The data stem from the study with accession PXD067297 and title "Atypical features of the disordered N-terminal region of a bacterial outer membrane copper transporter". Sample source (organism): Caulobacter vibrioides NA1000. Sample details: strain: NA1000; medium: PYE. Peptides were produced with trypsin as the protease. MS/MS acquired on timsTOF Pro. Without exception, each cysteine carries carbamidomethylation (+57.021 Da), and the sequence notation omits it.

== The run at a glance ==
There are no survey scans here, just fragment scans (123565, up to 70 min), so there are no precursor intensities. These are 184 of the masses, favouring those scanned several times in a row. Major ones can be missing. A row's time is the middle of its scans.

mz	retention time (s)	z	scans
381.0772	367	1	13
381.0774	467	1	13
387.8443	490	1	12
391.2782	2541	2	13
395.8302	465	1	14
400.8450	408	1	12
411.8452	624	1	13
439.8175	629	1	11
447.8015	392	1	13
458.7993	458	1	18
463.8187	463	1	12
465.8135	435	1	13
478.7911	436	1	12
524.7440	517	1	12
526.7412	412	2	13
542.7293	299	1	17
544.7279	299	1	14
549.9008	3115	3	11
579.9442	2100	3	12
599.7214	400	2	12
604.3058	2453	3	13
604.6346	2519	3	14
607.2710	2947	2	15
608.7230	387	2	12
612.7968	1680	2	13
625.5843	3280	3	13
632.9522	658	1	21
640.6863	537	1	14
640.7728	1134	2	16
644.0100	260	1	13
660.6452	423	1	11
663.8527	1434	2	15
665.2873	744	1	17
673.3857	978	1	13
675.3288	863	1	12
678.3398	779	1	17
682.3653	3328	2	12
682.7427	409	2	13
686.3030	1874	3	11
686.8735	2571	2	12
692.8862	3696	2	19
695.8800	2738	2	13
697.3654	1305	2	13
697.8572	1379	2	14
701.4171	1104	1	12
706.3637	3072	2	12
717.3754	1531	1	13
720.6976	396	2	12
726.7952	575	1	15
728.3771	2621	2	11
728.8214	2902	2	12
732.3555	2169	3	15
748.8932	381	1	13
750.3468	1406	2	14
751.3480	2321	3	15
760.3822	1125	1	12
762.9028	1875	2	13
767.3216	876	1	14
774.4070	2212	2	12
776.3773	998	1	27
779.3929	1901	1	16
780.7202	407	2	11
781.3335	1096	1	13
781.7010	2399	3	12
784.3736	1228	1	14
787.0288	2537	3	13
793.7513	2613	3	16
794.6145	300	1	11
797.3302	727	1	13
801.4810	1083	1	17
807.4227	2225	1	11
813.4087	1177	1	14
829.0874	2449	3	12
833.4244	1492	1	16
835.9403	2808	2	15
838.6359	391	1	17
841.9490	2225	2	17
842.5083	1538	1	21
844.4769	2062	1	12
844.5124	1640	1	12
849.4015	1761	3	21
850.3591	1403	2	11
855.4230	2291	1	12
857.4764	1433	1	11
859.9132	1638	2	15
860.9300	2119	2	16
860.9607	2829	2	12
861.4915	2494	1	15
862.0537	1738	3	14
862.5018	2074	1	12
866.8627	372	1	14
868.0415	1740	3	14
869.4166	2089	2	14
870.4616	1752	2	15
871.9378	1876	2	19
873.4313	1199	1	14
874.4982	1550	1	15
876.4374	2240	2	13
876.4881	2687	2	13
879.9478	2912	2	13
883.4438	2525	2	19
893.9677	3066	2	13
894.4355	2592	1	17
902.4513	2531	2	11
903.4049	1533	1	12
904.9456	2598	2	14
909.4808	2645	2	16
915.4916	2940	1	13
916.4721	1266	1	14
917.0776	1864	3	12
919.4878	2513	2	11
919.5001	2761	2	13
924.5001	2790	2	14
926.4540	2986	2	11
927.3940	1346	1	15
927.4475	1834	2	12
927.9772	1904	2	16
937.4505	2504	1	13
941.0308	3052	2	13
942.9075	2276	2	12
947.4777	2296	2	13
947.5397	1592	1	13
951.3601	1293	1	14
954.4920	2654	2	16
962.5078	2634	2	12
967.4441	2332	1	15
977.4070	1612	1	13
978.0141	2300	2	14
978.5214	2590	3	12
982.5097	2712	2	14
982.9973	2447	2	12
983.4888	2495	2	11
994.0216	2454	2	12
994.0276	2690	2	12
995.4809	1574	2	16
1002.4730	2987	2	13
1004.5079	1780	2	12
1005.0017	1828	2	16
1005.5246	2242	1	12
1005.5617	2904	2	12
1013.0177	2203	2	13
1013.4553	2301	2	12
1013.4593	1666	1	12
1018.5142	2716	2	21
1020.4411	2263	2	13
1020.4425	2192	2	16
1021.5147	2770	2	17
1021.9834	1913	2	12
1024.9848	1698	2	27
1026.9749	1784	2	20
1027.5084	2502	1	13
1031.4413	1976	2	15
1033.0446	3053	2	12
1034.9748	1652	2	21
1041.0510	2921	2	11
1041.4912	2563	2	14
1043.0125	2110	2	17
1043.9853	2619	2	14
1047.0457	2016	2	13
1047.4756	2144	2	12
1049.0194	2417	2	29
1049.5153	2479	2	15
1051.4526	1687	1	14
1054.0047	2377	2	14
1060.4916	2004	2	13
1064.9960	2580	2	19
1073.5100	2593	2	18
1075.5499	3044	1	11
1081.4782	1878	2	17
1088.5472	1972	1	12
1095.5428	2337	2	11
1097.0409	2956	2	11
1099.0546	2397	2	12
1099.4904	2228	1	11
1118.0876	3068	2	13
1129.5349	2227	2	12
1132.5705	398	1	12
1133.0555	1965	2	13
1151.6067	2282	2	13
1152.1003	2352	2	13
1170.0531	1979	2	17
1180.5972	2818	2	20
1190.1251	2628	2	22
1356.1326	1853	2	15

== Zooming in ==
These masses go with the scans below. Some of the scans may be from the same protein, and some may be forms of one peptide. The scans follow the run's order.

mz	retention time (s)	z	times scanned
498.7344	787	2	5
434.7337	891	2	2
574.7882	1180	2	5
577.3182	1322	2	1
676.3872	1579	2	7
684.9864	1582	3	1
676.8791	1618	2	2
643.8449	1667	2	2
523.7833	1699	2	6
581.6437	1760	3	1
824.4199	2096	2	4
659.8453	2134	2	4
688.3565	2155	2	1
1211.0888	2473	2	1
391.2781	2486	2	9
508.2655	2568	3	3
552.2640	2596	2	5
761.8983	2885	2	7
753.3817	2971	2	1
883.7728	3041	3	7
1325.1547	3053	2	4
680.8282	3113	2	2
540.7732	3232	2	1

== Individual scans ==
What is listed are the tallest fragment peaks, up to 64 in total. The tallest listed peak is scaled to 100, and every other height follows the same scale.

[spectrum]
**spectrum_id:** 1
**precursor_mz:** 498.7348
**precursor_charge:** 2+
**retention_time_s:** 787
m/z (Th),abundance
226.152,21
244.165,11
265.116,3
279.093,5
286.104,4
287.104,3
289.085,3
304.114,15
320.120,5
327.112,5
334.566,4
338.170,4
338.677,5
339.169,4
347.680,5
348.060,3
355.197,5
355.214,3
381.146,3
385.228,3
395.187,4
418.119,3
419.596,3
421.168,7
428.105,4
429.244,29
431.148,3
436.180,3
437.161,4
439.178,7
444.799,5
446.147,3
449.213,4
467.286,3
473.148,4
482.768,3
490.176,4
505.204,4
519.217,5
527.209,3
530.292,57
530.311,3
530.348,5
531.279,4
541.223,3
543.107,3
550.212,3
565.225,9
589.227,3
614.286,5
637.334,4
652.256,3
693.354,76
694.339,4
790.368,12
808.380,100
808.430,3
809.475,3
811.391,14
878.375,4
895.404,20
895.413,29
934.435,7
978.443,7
Top hit: TSDYTGQPK
Est. probability: 99%
From: TonB-dependent receptor (CCNA_02910, A0A0H3CBS1)
Annotation: 226.152 y2-H2O | 244.165 y2 | 265.116 internal YT | 286.104 b3-H2O | 304.114 b3 | 355.197 y3-NH3 | 429.244 y4 | 530.292 y5 | 550.212 b5-H2O | 693.354 y6 | 790.368 y7-H2O | 808.380 y7 | 895.413 y8

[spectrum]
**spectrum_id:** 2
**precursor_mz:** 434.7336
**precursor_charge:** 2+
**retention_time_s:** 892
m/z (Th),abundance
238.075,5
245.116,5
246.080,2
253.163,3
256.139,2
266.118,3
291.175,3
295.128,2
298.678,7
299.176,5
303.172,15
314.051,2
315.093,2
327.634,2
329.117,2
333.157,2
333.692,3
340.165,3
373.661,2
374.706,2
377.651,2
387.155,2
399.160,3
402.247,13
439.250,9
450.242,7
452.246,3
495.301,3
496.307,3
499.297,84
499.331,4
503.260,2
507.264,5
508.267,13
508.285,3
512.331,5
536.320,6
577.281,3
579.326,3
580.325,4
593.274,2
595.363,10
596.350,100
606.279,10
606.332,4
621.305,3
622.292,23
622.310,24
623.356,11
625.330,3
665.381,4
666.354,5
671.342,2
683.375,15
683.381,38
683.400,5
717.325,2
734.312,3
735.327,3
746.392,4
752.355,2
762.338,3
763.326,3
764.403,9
Top hit: NASPPVAGR
Est. probability: 99%
From: TonB-dependent receptor (CCNA_02910, A0A0H3CBS1)
Annotation: 298.678 y6++ | 402.247 y4 | 499.297 y5 | 579.326 y6-NH3 | 596.350 y6 | 666.354 y7-NH3 | 683.381 y7

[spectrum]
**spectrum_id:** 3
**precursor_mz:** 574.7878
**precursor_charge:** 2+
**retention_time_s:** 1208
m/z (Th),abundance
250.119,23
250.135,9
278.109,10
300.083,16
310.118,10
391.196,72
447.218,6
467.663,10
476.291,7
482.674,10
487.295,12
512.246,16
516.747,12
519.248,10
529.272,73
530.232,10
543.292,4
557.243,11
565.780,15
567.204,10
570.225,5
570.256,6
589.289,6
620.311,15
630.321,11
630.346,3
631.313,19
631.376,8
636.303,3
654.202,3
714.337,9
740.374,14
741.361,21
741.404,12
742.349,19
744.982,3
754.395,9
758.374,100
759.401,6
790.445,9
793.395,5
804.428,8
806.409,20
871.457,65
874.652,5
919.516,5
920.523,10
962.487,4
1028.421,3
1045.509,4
Top hit: NYIQTPQER
Est. probability: 95%
From: TonB-dependent receptor (CCNA_02910, A0A0H3CBS1)
Annotation: 250.119 a2 | 278.109 b2 | 391.196 b3 | 512.246 y4-NH3 | 519.248 b4 | 529.272 y4 | 565.780 precursor-H2O++ | 620.311 b5 | 630.321 y5 | 740.374 y6-H2O | 741.361 y6-NH3 | 758.374 y6 | 871.457 y7

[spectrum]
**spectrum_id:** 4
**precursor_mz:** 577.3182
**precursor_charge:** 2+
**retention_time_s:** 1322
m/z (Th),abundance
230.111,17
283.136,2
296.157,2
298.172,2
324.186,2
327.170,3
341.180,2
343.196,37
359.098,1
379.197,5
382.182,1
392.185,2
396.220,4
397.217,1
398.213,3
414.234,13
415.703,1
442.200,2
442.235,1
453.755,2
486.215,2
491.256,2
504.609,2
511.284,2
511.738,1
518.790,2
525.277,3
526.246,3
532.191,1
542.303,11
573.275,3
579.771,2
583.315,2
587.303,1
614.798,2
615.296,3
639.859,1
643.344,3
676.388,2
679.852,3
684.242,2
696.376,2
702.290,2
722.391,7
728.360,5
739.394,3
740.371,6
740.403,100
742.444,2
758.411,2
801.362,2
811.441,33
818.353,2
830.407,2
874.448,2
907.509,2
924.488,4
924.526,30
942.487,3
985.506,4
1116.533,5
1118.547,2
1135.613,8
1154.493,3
Top hit: TQLAPTPVGNR
Est. probability: 99%
From: TonB-dependent receptor (CCNA_02910, A0A0H3CBS1)
Annotation: 230.111 b2 | 296.157 internal PTP | 343.196 b3 | 396.220 b4-H2O | 397.217 y8-H2O++ | 414.234 b4 | 453.755 y9-H2O++ | 511.284 b5 | 525.277 y5-NH3 | 542.303 y5 | 643.344 y6 | 722.391 y7-H2O | 740.403 y7 | 811.441 y8 | 907.509 y9-NH3 | 924.526 y9

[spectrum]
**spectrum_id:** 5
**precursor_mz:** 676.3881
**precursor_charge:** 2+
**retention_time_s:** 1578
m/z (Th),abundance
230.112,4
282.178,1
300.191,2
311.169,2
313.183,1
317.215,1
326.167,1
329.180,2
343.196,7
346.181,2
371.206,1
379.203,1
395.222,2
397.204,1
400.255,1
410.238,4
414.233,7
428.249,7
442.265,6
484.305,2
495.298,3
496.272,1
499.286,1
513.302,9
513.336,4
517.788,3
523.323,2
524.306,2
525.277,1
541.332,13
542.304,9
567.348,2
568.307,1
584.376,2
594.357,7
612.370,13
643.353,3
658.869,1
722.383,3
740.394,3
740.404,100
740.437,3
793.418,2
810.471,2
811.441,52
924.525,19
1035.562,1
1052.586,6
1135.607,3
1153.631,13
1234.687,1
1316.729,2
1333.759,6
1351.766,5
Compared with scan 4, the neutral mass is about 198.14 Da heavier. Shared peaks include that scan's y5, y6, y7, y8 and y9. Moved by the same mass: scan 4's b2 to 428.249 (b4 here), b3 to 541.332 (b5 here), b4 to 612.370 (b6 here).
Top hit: VVTQLAPTPVGNR
Est. probability: 99%
From: TonB-dependent receptor (CCNA_02910, A0A0H3CBS1)
Annotation: 230.112 internal TQ | 282.178 b3-H2O | 300.191 b3 | 311.169 internal VTQ-H2O | 329.180 internal VTQ | 343.196 internal TQL | 346.181 y3 | 400.255 a4 | 410.238 b4-H2O | 414.233 internal TQLA | 428.249 b4 | 442.265 internal VTQL | 513.336 a5 | 517.788 y10-H2O++ | 523.323 b5-H2O | 524.306 b5-NH3 | 525.277 y5-NH3 | 541.332 b5 | 542.304 y5 | 584.376 a6 | 594.357 b6-H2O | 612.370 b6 | 643.353 y6 | 740.404 y7 | 810.471 b8 | 811.441 y8 | 924.525 y9 | 1035.562 y10-NH3 | 1052.586 y10 | 1153.631 y11 | 1234.687 y12-H2O | 1351.766 precursor

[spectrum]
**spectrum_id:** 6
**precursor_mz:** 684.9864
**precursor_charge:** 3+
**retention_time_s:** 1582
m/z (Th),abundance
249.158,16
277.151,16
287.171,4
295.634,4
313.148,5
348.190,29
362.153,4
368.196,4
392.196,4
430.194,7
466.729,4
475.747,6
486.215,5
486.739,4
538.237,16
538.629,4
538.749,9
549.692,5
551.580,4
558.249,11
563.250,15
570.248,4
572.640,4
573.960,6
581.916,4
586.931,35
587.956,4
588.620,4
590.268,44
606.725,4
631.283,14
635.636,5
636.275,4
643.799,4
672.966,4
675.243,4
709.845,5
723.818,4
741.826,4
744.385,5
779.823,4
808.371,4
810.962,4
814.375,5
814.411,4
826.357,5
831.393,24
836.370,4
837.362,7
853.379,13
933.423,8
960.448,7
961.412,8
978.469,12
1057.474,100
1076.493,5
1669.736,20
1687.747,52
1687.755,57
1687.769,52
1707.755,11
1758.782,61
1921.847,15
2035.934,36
Top hit: LYAPQSNGFPTATDPCSAR
Est. probability: 65%
From: TonB-dependent receptor (CCNA_02910, A0A0H3CBS1), if the peptide is right
Annotation: 249.158 a2 | 277.151 b2 | 295.634 y5++ | 313.148 internal PQS | 348.190 b3 | 430.194 y8-H2O++ | 486.215 internal PTATD | 538.237 y10++ | 590.268 y5 | 631.283 y12-H2O++ | 814.375 b8-NH3 | 831.393 b8 | 853.379 y16++ | 960.448 b9-H2O | 961.412 y9-NH3 | 978.469 b9 | 1057.474 y10-H2O | 1687.747 y16-H2O | 1758.782 y17-H2O | 1921.847 y18-H2O

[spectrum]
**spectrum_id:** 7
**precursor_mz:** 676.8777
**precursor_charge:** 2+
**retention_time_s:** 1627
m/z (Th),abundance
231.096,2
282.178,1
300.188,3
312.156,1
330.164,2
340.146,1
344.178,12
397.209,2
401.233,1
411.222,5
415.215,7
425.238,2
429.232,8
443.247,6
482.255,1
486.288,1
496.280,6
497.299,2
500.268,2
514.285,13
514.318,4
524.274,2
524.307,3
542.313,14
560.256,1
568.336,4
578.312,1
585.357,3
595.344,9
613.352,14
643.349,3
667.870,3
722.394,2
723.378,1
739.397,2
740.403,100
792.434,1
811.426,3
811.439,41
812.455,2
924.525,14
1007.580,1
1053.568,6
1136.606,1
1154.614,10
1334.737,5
Relative to scan 5, this peptide measures about 0.98 Da heavier. Shared peaks include scan 5's b3, y6, y7, y8 and y9. Moved by the same mass: that scan's b4 to 429.232, b5 to 542.313, b6 to 613.352, y10 to 1053.568, y11 to 1154.614.
Top hit: VVTQ(deam)LAPTPVGNR
Est. probability: 99%
From: TonB-dependent receptor (CCNA_02910, A0A0H3CBS1)
Annotation: 231.096 internal TQ(deam) | 282.178 b3-H2O | 300.188 b3 | 312.156 internal VTQ(deam)-H2O | 330.164 internal VTQ(deam) | 344.178 internal TQ(deam)L | 411.222 b4-H2O | 415.215 internal TQ(deam)LA | 429.232 b4 | 443.247 internal VTQ(deam)L | 514.318 a5 | 524.307 b5-H2O | 542.313 b5 | 585.357 a6 | 595.344 b6-H2O | 613.352 b6 | 643.349 y6 | 667.870 precursor-H2O++ | 722.394 y7-H2O | 723.378 y7-NH3 | 740.403 y7 | 811.439 y8 | 924.525 y9 | 1007.580 b10 | 1053.568 y10 | 1136.606 y11-H2O | 1154.614 y11

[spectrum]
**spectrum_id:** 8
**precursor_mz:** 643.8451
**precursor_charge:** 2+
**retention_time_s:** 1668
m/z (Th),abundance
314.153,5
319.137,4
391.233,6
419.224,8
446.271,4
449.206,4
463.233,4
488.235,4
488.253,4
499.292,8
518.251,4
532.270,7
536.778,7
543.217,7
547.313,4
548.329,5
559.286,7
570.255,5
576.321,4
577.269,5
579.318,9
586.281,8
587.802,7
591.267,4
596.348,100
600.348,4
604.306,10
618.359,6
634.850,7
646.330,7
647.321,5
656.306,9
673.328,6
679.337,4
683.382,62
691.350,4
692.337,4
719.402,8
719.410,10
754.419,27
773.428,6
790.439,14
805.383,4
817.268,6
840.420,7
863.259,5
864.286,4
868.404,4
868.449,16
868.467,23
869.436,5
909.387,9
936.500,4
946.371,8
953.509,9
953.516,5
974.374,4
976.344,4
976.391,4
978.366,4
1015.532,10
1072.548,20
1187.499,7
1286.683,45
Compared with scan 2, this peptide measures about 418.22 Da heavier. The peaks in common include scan 2's y5, y6 and y7.
Top hit: LTGFNASPPVAGR
Est. probability: 99%
From: TonB-dependent receptor (CCNA_02910, A0A0H3CBS1)
Annotation: 319.137 internal GFN | 391.233 a4 | 419.224 b4 | 499.292 y5 | 536.778 y11++ | 579.318 y6-NH3 | 596.348 y6 | 604.306 b6 | 634.850 precursor-H2O++ | 673.328 b7-H2O | 683.382 y7 | 691.350 b7 | 754.419 y8 | 868.404 b9-NH3 | 868.467 y9 | 1015.532 y10 | 1072.548 y11 | 1286.683 precursor

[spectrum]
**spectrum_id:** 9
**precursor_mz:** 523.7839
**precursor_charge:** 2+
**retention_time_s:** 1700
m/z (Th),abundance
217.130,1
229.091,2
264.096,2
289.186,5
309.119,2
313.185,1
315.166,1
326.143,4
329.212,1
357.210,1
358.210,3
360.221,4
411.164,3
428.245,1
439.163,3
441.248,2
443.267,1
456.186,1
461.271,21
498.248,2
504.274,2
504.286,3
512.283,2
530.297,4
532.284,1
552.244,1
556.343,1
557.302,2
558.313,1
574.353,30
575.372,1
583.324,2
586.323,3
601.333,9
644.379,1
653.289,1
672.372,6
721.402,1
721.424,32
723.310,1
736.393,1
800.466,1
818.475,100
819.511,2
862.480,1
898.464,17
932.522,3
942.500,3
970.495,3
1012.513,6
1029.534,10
Top hit: NNPFLTAAAK
Est. probability: 99%
From: TonB-dependent receptor (CCNA_02910, A0A0H3CBS1)
Annotation: 229.091 b2 | 289.186 y3 | 309.119 b3-NH3 | 315.166 internal TAAA | 326.143 b3 | 357.210 internal LTAA | 358.210 internal PFL | 360.221 y4 | 443.267 y5-H2O | 456.186 b4-NH3 | 461.271 y5 | 530.297 internal PFLTA | 556.343 y6-H2O | 574.353 y6 | 601.333 internal PFLTAA | 721.424 y7 | 800.466 y8-H2O | 818.475 y8 | 932.522 y9

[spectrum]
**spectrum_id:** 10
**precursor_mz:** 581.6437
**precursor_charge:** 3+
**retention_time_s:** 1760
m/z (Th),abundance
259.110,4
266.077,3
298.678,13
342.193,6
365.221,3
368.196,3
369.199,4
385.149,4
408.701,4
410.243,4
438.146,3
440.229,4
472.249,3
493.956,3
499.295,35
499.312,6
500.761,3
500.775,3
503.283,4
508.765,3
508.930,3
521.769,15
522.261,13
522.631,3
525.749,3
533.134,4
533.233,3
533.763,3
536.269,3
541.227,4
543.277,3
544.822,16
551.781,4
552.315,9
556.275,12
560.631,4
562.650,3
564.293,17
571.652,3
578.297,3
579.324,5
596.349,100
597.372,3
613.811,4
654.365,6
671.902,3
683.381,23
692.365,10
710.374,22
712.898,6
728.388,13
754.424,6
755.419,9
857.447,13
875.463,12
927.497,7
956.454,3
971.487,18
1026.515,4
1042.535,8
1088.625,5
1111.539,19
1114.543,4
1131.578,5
Against scan 8, this peptide measures about 456.23 Da heavier. The peaks in common include scan 8's y5, y6, y7 and y8. Shifted by that mass: scan 8's b4 to 875.463 (b9 here).
Top hit: LATGNLTGFNASPPVAGR
Est. probability: 90%
From: TonB-dependent receptor (CCNA_02910, A0A0H3CBS1)
Annotation: 298.678 y6++ | 342.193 y7++ | 369.199 y8-NH3++ | 499.295 y5 | 552.315 b6-H2O | 578.297 y12-H2O++ | 579.324 y6-NH3 | 596.349 y6 | 683.381 y7 | 710.374 b8-H2O | 728.388 b8 | 754.424 y8 | 857.447 b9-H2O | 875.463 b9 | 971.487 b10-H2O | 1042.535 b11-H2O

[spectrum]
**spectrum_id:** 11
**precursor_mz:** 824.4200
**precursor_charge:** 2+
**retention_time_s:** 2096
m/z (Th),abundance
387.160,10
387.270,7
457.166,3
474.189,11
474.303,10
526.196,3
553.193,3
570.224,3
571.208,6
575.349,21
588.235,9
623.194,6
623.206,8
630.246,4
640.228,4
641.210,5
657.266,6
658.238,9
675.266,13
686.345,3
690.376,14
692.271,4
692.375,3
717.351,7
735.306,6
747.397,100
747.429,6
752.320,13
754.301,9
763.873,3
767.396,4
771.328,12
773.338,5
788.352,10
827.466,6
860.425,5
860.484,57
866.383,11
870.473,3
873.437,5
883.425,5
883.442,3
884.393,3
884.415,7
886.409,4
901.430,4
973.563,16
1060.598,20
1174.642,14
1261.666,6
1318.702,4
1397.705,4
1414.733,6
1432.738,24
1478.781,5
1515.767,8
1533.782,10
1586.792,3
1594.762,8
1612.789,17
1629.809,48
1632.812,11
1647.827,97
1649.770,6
Top hit: NTNGSNSLLGDTSLVR
Est. probability: 99%
From: TonB-dependent receptor (CCNA_02910, A0A0H3CBS1)
Annotation: 387.160 b4 | 387.270 y3 | 457.166 b5-NH3 | 474.189 b5 | 474.303 y4 | 570.224 b6-H2O | 571.208 b6-NH3 | 575.349 y5 | 588.235 b6 | 658.238 b7-NH3 | 675.266 b7 | 690.376 y6 | 747.397 y7 | 767.396 y15++ | 771.328 b8-NH3 | 788.352 b8 | 860.484 y8 | 873.437 a9 | 883.425 b9-H2O | 884.415 b9-NH3 | 901.430 b9 | 973.563 y9 | 1060.598 y10 | 1174.642 y11 | 1261.666 y12 | 1318.702 y13 | 1414.733 y14-H2O | 1432.738 y14 | 1515.767 y15-H2O | 1533.782 y15 | 1647.827 precursor

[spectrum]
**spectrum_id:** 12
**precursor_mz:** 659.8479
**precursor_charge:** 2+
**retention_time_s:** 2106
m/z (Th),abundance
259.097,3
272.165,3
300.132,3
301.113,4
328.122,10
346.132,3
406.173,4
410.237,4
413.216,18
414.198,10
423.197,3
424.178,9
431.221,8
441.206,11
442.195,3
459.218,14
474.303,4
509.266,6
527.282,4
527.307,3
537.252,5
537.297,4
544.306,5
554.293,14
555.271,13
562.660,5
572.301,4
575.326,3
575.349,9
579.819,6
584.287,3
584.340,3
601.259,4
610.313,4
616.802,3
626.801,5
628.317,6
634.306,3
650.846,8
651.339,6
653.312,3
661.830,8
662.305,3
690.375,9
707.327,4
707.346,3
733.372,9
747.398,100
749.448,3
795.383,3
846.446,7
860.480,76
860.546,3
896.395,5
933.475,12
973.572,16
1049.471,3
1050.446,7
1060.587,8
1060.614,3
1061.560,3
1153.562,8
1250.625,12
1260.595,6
Compared with scan 11, this peptide measures about 329.14 Da lighter. The peaks in common include that scan's y4, y5, y6, y7, y8, y9 and y10. Shifted by that mass: that scan's b8 to 459.218 (b5 here).
Top hit: GSNSLLGDTSLVR
Est. probability: 99%
From: TonB-dependent receptor (CCNA_02910, A0A0H3CBS1)
Annotation: 328.122 b4-H2O | 346.132 b4 | 431.221 a5 | 441.206 b5-H2O | 442.195 b5-NH3 | 459.218 b5 | 474.303 y4 | 544.306 a6 | 554.293 b6-H2O | 555.271 b6-NH3 | 572.301 b6 | 575.349 y5 | 650.846 precursor-H2O++ | 651.339 precursor-NH3++ | 690.375 y6 | 747.398 y7 | 860.480 y8 | 973.572 y9 | 1060.587 y10

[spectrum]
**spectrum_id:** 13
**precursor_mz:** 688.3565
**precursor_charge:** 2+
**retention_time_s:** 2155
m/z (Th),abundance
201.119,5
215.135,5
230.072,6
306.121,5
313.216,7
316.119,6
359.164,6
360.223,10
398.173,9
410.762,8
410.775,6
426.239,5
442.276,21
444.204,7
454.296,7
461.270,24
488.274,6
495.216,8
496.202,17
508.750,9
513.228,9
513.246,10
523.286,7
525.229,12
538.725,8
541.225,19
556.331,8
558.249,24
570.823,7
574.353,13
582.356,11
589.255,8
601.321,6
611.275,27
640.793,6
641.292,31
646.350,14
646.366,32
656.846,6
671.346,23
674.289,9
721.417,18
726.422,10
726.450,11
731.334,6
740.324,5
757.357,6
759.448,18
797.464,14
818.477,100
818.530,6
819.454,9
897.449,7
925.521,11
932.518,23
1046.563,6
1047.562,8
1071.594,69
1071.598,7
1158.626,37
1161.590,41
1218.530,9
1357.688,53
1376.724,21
Relative to scan 9, this peptide measures about 329.15 Da heavier. Shared peaks include scan 9's y4, y5, y6, y7, y8 and y9. Moved by the same mass: scan 9's b2 to 558.249 (b5 here).
Top hit: TLDNNPFLTAAAK
Est. probability: 90%
From: TonB-dependent receptor (CCNA_02910, A0A0H3CBS1)
Annotation: 360.223 y4 | 444.204 b4 | 461.270 y5 | 541.225 b5-NH3 | 558.249 b5 | 574.353 y6 | 721.417 y7 | 818.477 y8 | 897.449 b8-H2O | 932.518 y9 | 1046.563 y10 | 1047.562 y10 isotope | 1161.590 y11

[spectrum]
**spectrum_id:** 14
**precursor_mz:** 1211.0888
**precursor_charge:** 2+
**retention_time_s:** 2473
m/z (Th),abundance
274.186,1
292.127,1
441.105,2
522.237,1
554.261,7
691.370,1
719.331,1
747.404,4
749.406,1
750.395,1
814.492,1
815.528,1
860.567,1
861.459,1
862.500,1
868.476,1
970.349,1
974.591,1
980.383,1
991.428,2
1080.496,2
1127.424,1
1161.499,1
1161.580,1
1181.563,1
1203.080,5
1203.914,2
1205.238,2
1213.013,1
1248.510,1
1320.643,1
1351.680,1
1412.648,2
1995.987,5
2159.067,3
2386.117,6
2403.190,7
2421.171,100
Top hit: VYYQYGNTNGSNSLLGDTSLVR
Est. probability: 60%
From: TonB-dependent receptor (CCNA_02910, A0A0H3CBS1), if the peptide is right
Annotation: 274.186 y2 | 554.261 b4 | 747.404 y7 | 1161.580 y21++ | 1995.987 y19 | 2159.067 y20 | 2421.171 precursor

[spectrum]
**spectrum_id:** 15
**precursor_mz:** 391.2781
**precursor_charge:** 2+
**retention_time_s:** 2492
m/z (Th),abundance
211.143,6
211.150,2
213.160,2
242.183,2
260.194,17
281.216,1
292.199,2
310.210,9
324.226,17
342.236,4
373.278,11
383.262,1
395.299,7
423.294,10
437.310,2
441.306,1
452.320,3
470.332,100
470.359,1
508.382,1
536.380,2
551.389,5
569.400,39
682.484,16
Top hit: VLVPLLK
Est. probability: 99%
From: TonB-dependent receptor (CCNA_02910, A0A0H3CBS1)
Annotation: 211.143 internal PL | 213.160 b2 | 242.183 y2-H2O | 260.194 y2 | 310.210 internal LVP | 324.226 internal PLL | 373.278 y3 | 423.294 internal LVPL | 452.320 y4-H2O | 470.332 y4 | 569.400 y5 | 682.484 y6

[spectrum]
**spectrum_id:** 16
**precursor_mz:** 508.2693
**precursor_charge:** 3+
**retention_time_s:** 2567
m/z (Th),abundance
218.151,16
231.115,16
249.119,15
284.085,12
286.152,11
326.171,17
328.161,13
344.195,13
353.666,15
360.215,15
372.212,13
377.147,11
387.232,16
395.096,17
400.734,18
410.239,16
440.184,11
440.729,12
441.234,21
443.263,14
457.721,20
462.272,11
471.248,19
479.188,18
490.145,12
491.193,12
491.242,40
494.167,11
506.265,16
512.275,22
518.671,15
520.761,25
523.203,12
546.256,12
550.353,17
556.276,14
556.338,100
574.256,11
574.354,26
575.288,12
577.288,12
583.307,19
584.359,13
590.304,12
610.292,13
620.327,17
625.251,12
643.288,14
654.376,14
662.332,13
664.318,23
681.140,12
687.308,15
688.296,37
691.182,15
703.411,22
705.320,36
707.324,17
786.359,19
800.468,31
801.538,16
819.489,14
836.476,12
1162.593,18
Top hit: FTLDNNPFLTAAAK
Est. probability: 90%
From: TonB-dependent receptor (CCNA_02910, A0A0H3CBS1)
Annotation: 218.151 y2 | 231.115 b2-H2O | 249.119 b2 | 344.195 b3-H2O | 400.734 y8-H2O++ | 443.263 y5-H2O | 556.338 y6-H2O | 574.256 b5-NH3 | 574.354 y6 | 687.308 b6-H2O | 688.296 b6-NH3 | 703.411 y7-H2O | 705.320 b6 | 800.468 y8-H2O

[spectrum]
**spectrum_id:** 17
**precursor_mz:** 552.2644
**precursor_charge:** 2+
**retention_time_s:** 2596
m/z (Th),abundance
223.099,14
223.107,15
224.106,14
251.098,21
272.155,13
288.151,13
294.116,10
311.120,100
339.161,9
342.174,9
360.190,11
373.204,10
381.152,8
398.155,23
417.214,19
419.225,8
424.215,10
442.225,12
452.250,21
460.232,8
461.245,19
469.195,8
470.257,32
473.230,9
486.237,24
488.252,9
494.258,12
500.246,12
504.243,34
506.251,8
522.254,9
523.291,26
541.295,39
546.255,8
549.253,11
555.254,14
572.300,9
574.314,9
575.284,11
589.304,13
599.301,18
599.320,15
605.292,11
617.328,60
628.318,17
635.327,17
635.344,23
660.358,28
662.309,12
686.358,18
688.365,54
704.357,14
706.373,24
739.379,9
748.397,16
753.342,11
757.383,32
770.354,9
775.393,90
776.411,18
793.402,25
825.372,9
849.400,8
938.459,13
Top hit: FSVTSLASYE
Est. probability: 99%
From: TonB-dependent receptor (CCNA_02910, A0A0H3CBS1)
Annotation: 311.120 y2 | 373.204 internal TSLA | 398.155 y3 | 417.214 b4-H2O | 469.195 y4 | 494.258 a5 | 504.243 b5-H2O | 522.254 b5 | 617.328 b6-H2O | 635.344 b6 | 688.365 b7-H2O | 706.373 b7 | 770.354 y7 | 775.393 b8-H2O | 793.402 b8 | 938.459 b9-H2O

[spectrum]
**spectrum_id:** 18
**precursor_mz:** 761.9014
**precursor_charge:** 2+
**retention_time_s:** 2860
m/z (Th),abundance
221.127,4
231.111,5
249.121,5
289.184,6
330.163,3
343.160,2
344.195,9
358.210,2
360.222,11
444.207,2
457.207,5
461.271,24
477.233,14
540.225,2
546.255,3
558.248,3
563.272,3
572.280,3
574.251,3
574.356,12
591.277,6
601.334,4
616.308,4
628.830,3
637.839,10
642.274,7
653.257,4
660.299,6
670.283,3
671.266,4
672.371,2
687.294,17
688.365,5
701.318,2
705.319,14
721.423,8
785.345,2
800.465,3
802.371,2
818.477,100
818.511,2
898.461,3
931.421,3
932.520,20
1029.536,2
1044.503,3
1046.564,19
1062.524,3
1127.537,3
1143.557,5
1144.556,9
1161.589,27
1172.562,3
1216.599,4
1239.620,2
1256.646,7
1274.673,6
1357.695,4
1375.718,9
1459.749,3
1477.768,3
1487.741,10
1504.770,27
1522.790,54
Same neutral mass as scan 16, at another charge, but 5 min later. Shared peaks include that scan's b2, b6 and y6.
Top hit: FTLDNNPFLTAAAK
Est. probability: 99%
From: TonB-dependent receptor (CCNA_02910, A0A0H3CBS1)
Annotation: 221.127 a2 | 231.111 b2-H2O | 249.121 b2 | 289.184 y3 | 330.163 internal TLD | 343.160 internal LDN | 344.195 b3-H2O | 358.210 internal PFL | 360.222 y4 | 444.207 internal TLDN | 457.207 internal LDNN | 461.271 y5 | 477.233 b4 | 574.251 b5-NH3 | 574.356 y6 | 591.277 b5 | 601.334 internal PFLTAA | 628.830 y12-H2O++ | 637.839 y12++ | 688.365 y13++ | 705.319 b6 | 721.423 y7 | 785.345 b7-NH3 | 800.465 y8-H2O | 802.371 b7 | 818.477 y8 | 931.421 b8-H2O | 932.520 y9 | 1029.536 y10-NH3 | 1046.564 y10 | 1062.524 b9 | 1144.556 y11-NH3 | 1161.589 y11 | 1216.599 b11-H2O | 1274.673 y12 | 1375.718 y13 | 1522.790 precursor

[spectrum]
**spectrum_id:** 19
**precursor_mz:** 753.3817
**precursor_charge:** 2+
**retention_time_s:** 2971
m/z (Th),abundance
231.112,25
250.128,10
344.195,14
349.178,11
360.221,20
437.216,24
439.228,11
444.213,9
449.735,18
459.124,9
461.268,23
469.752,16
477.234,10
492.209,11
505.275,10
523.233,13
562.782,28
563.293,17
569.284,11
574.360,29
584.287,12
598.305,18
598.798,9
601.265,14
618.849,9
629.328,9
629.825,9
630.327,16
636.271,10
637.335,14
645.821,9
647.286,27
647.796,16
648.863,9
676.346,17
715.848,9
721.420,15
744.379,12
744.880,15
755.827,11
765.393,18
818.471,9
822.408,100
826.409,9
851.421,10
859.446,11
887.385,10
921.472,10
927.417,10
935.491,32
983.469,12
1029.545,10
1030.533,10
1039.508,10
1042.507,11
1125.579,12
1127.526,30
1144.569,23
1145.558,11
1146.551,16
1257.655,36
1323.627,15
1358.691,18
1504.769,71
Top hit: FTLDNN(-nh3)PFLTAAAK
Est. probability: 35%
Alternatives: FTLDN(-nh3)NPFLTAAAK - 35%
Localization is not certain.
From: TonB-dependent receptor (CCNA_02910, A0A0H3CBS1), if the peptide is right
Annotation for the leading candidate: 231.112 b2-H2O | 344.195 b3-H2O | 360.221 y4 | 449.735 y9-NH3++ | 461.268 y5 | 477.234 b4 | 574.360 y6 | 629.328 y12++ | 629.825 y12++ isotope | 721.420 y7 | 744.379 precursor-H2O++ | 744.880 precursor-NH3++ | 818.471 y8 | 1029.545 y10 | 1127.526 y11-NH3 | 1144.569 y11 | 1146.551 b10 | 1257.655 y12 | 1358.691 y13

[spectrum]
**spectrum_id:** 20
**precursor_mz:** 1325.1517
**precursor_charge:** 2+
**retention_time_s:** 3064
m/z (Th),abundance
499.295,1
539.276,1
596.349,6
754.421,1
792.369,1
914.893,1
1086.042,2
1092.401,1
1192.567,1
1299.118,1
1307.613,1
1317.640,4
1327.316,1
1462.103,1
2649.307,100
Relative to scan 10, the neutral mass is about 906.38 Da heavier. The peaks in common include scan 10's y5, y6 and y8.
Top hit: FAFNPSQDLATGNLTGFNASPPVAGR
Est. probability: 60%
From: TonB-dependent receptor (CCNA_02910, A0A0H3CBS1), if the peptide is right
Annotation: 499.295 y5 | 596.349 y6 | 754.421 y8 | 792.369 b7 | 1192.567 b11 | 2649.307 precursor

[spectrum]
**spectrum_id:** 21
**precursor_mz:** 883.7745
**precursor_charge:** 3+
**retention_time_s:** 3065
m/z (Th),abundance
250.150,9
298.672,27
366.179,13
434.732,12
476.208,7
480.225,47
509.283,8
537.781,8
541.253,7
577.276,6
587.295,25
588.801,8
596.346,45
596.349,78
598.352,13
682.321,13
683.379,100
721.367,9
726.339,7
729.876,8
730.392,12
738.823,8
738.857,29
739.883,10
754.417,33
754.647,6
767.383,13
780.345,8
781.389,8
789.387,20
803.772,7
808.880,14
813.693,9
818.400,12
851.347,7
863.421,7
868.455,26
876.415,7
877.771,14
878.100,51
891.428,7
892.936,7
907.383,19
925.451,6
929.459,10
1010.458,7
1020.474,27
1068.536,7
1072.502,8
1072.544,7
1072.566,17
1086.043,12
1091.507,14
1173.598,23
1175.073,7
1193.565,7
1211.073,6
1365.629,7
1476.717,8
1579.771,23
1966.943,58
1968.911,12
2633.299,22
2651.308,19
Compared with scan 10, the neutral mass is about 906.39 Da heavier. The peaks in common include that scan's y6, y6++, y7 and y8.
Top hit: FAFNPSQDLATGNLTGFNASPPVAGR
Est. probability: 99%
From: TonB-dependent receptor (CCNA_02910, A0A0H3CBS1)
Annotation: 250.150 y5++ | 298.672 y6++ | 366.179 b3 | 434.732 y9++ | 480.225 b4 | 577.276 b5 | 587.295 y12++ | 596.349 y6 | 683.379 y7 | 754.417 y8 | 868.455 y9 | 877.771 precursor-H2O+++ | 878.100 precursor-NH3+++ | 907.383 b8 | 929.459 y19++ | 1020.474 b9 | 1072.544 y11 | 1091.507 b10 | 1173.598 y12 | 1476.717 b14 | 1966.943 b19

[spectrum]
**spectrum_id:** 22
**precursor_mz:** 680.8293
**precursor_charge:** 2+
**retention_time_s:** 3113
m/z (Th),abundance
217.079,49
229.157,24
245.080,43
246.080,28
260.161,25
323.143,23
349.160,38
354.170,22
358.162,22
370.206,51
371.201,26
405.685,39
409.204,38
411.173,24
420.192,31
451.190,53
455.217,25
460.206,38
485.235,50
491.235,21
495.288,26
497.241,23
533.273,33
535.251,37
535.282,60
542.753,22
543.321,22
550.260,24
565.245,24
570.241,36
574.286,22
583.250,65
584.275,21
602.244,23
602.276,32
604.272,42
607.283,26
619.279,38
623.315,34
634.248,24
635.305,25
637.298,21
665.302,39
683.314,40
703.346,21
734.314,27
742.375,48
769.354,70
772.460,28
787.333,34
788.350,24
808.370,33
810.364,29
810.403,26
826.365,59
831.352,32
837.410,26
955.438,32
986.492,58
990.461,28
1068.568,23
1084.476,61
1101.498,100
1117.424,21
Top hit: VSSFNFSGFQIQ
Est. probability: 50%
From: TonB-dependent receptor (CCNA_02910, A0A0H3CBS1), if the peptide is right
Annotation: 260.161 y2 | 370.206 y3-H2O | 535.251 b5 | 535.282 y4 | 665.302 b6-NH3 | 769.354 b7 | 808.370 b8-H2O | 826.365 b8 | 955.438 b9-H2O | 1084.476 b10-NH3 | 1101.498 b10

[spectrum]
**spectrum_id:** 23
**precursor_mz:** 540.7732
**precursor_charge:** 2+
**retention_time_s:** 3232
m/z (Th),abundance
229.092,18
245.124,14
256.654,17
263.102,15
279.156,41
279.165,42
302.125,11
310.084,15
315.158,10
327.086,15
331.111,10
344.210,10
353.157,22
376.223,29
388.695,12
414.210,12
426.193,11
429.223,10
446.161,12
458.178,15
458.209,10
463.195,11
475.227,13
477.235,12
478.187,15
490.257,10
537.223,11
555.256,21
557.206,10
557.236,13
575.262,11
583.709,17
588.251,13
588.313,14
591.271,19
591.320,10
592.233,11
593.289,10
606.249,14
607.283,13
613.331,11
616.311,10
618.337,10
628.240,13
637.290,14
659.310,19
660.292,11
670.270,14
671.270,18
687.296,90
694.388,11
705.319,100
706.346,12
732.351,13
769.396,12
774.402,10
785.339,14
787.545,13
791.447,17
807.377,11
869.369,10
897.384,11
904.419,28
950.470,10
Compared with scan 18, the neutral mass is about 442.26 Da lighter. Recurring here: scan 18's b4, b5 and b6. Moved by the same mass: that scan's y7 to 279.165 (y2 here), y8 to 376.223 (y3 here), y9 to 490.257 (y4 here).
Top hit: FTLDNNPFL
Est. probability: 95%
From: TonB-dependent receptor (CCNA_02910, A0A0H3CBS1)
Annotation: 279.165 y2 | 376.223 y3 | 477.235 b4 | 490.257 y4 | 591.271 b5 | 687.296 b6-H2O | 705.319 b6 | 785.339 b7-NH3

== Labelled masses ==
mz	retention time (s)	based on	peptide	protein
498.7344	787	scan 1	TSDYTGQPK	TonB-dependent receptor (A0A0H3CBS1)
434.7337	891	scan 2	NASPPVAGR	TonB-dependent receptor (A0A0H3CBS1)
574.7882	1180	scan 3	NYIQTPQER	TonB-dependent receptor (A0A0H3CBS1)
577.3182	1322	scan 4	TQLAPTPVGNR	TonB-dependent receptor (A0A0H3CBS1)
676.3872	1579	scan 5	VVTQLAPTPVGNR	TonB-dependent receptor (A0A0H3CBS1)
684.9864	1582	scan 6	LYAPQSNGFPTATDPCSAR (uncertain)	TonB-dependent receptor (A0A0H3CBS1), if the peptide is right
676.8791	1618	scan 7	VVTQ(deam)LAPTPVGNR	TonB-dependent receptor (A0A0H3CBS1)
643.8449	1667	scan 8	LTGFNASPPVAGR	TonB-dependent receptor (A0A0H3CBS1)
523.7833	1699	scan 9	NNPFLTAAAK	TonB-dependent receptor (A0A0H3CBS1)
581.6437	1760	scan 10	LATGNLTGFNASPPVAGR	TonB-dependent receptor (A0A0H3CBS1)
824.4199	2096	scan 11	NTNGSNSLLGDTSLVR	TonB-dependent receptor (A0A0H3CBS1)
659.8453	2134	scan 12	GSNSLLGDTSLVR	TonB-dependent receptor (A0A0H3CBS1)
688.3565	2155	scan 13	TLDNNPFLTAAAK	TonB-dependent receptor (A0A0H3CBS1)
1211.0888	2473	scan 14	VYYQYGNTNGSNSLLGDTSLVR (uncertain)	TonB-dependent receptor (A0A0H3CBS1), if the peptide is right
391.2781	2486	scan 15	VLVPLLK	TonB-dependent receptor (A0A0H3CBS1)
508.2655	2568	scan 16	FTLDNNPFLTAAAK	TonB-dependent receptor (A0A0H3CBS1)
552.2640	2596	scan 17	FSVTSLASYE	TonB-dependent receptor (A0A0H3CBS1)
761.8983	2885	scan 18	FTLDNNPFLTAAAK	TonB-dependent receptor (A0A0H3CBS1)
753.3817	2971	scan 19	FTLDNN(-nh3)PFLTAAAK (only a guess)	TonB-dependent receptor (A0A0H3CBS1), if the peptide is right
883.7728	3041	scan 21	FAFNPSQDLATGNLTGFNASPPVAGR	TonB-dependent receptor (A0A0H3CBS1)
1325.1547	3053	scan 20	FAFNPSQDLATGNLTGFNASPPVAGR (uncertain)	TonB-dependent receptor (A0A0H3CBS1), if the peptide is right
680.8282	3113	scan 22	VSSFNFSGFQIQ (only a guess)	TonB-dependent receptor (A0A0H3CBS1), if the peptide is right
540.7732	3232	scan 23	FTLDNNPFL	TonB-dependent receptor (A0A0H3CBS1)

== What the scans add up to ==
- Scans 1, 2, 3, 4, 5, 7, 8, 9, 10, 11, 12, 13, 15, 16, 17, 18, 21 and 23: 16 peptides of TonB-dependent receptor (CCNA_02910, A0A0H3CBS1). These scans cover residues 304-322, 340-352, 356-369, 456-471, 558-583, 593-599 and 615-623 of its 979 residues. Scans 6, 14, 19, 20 and 22 may belong here too.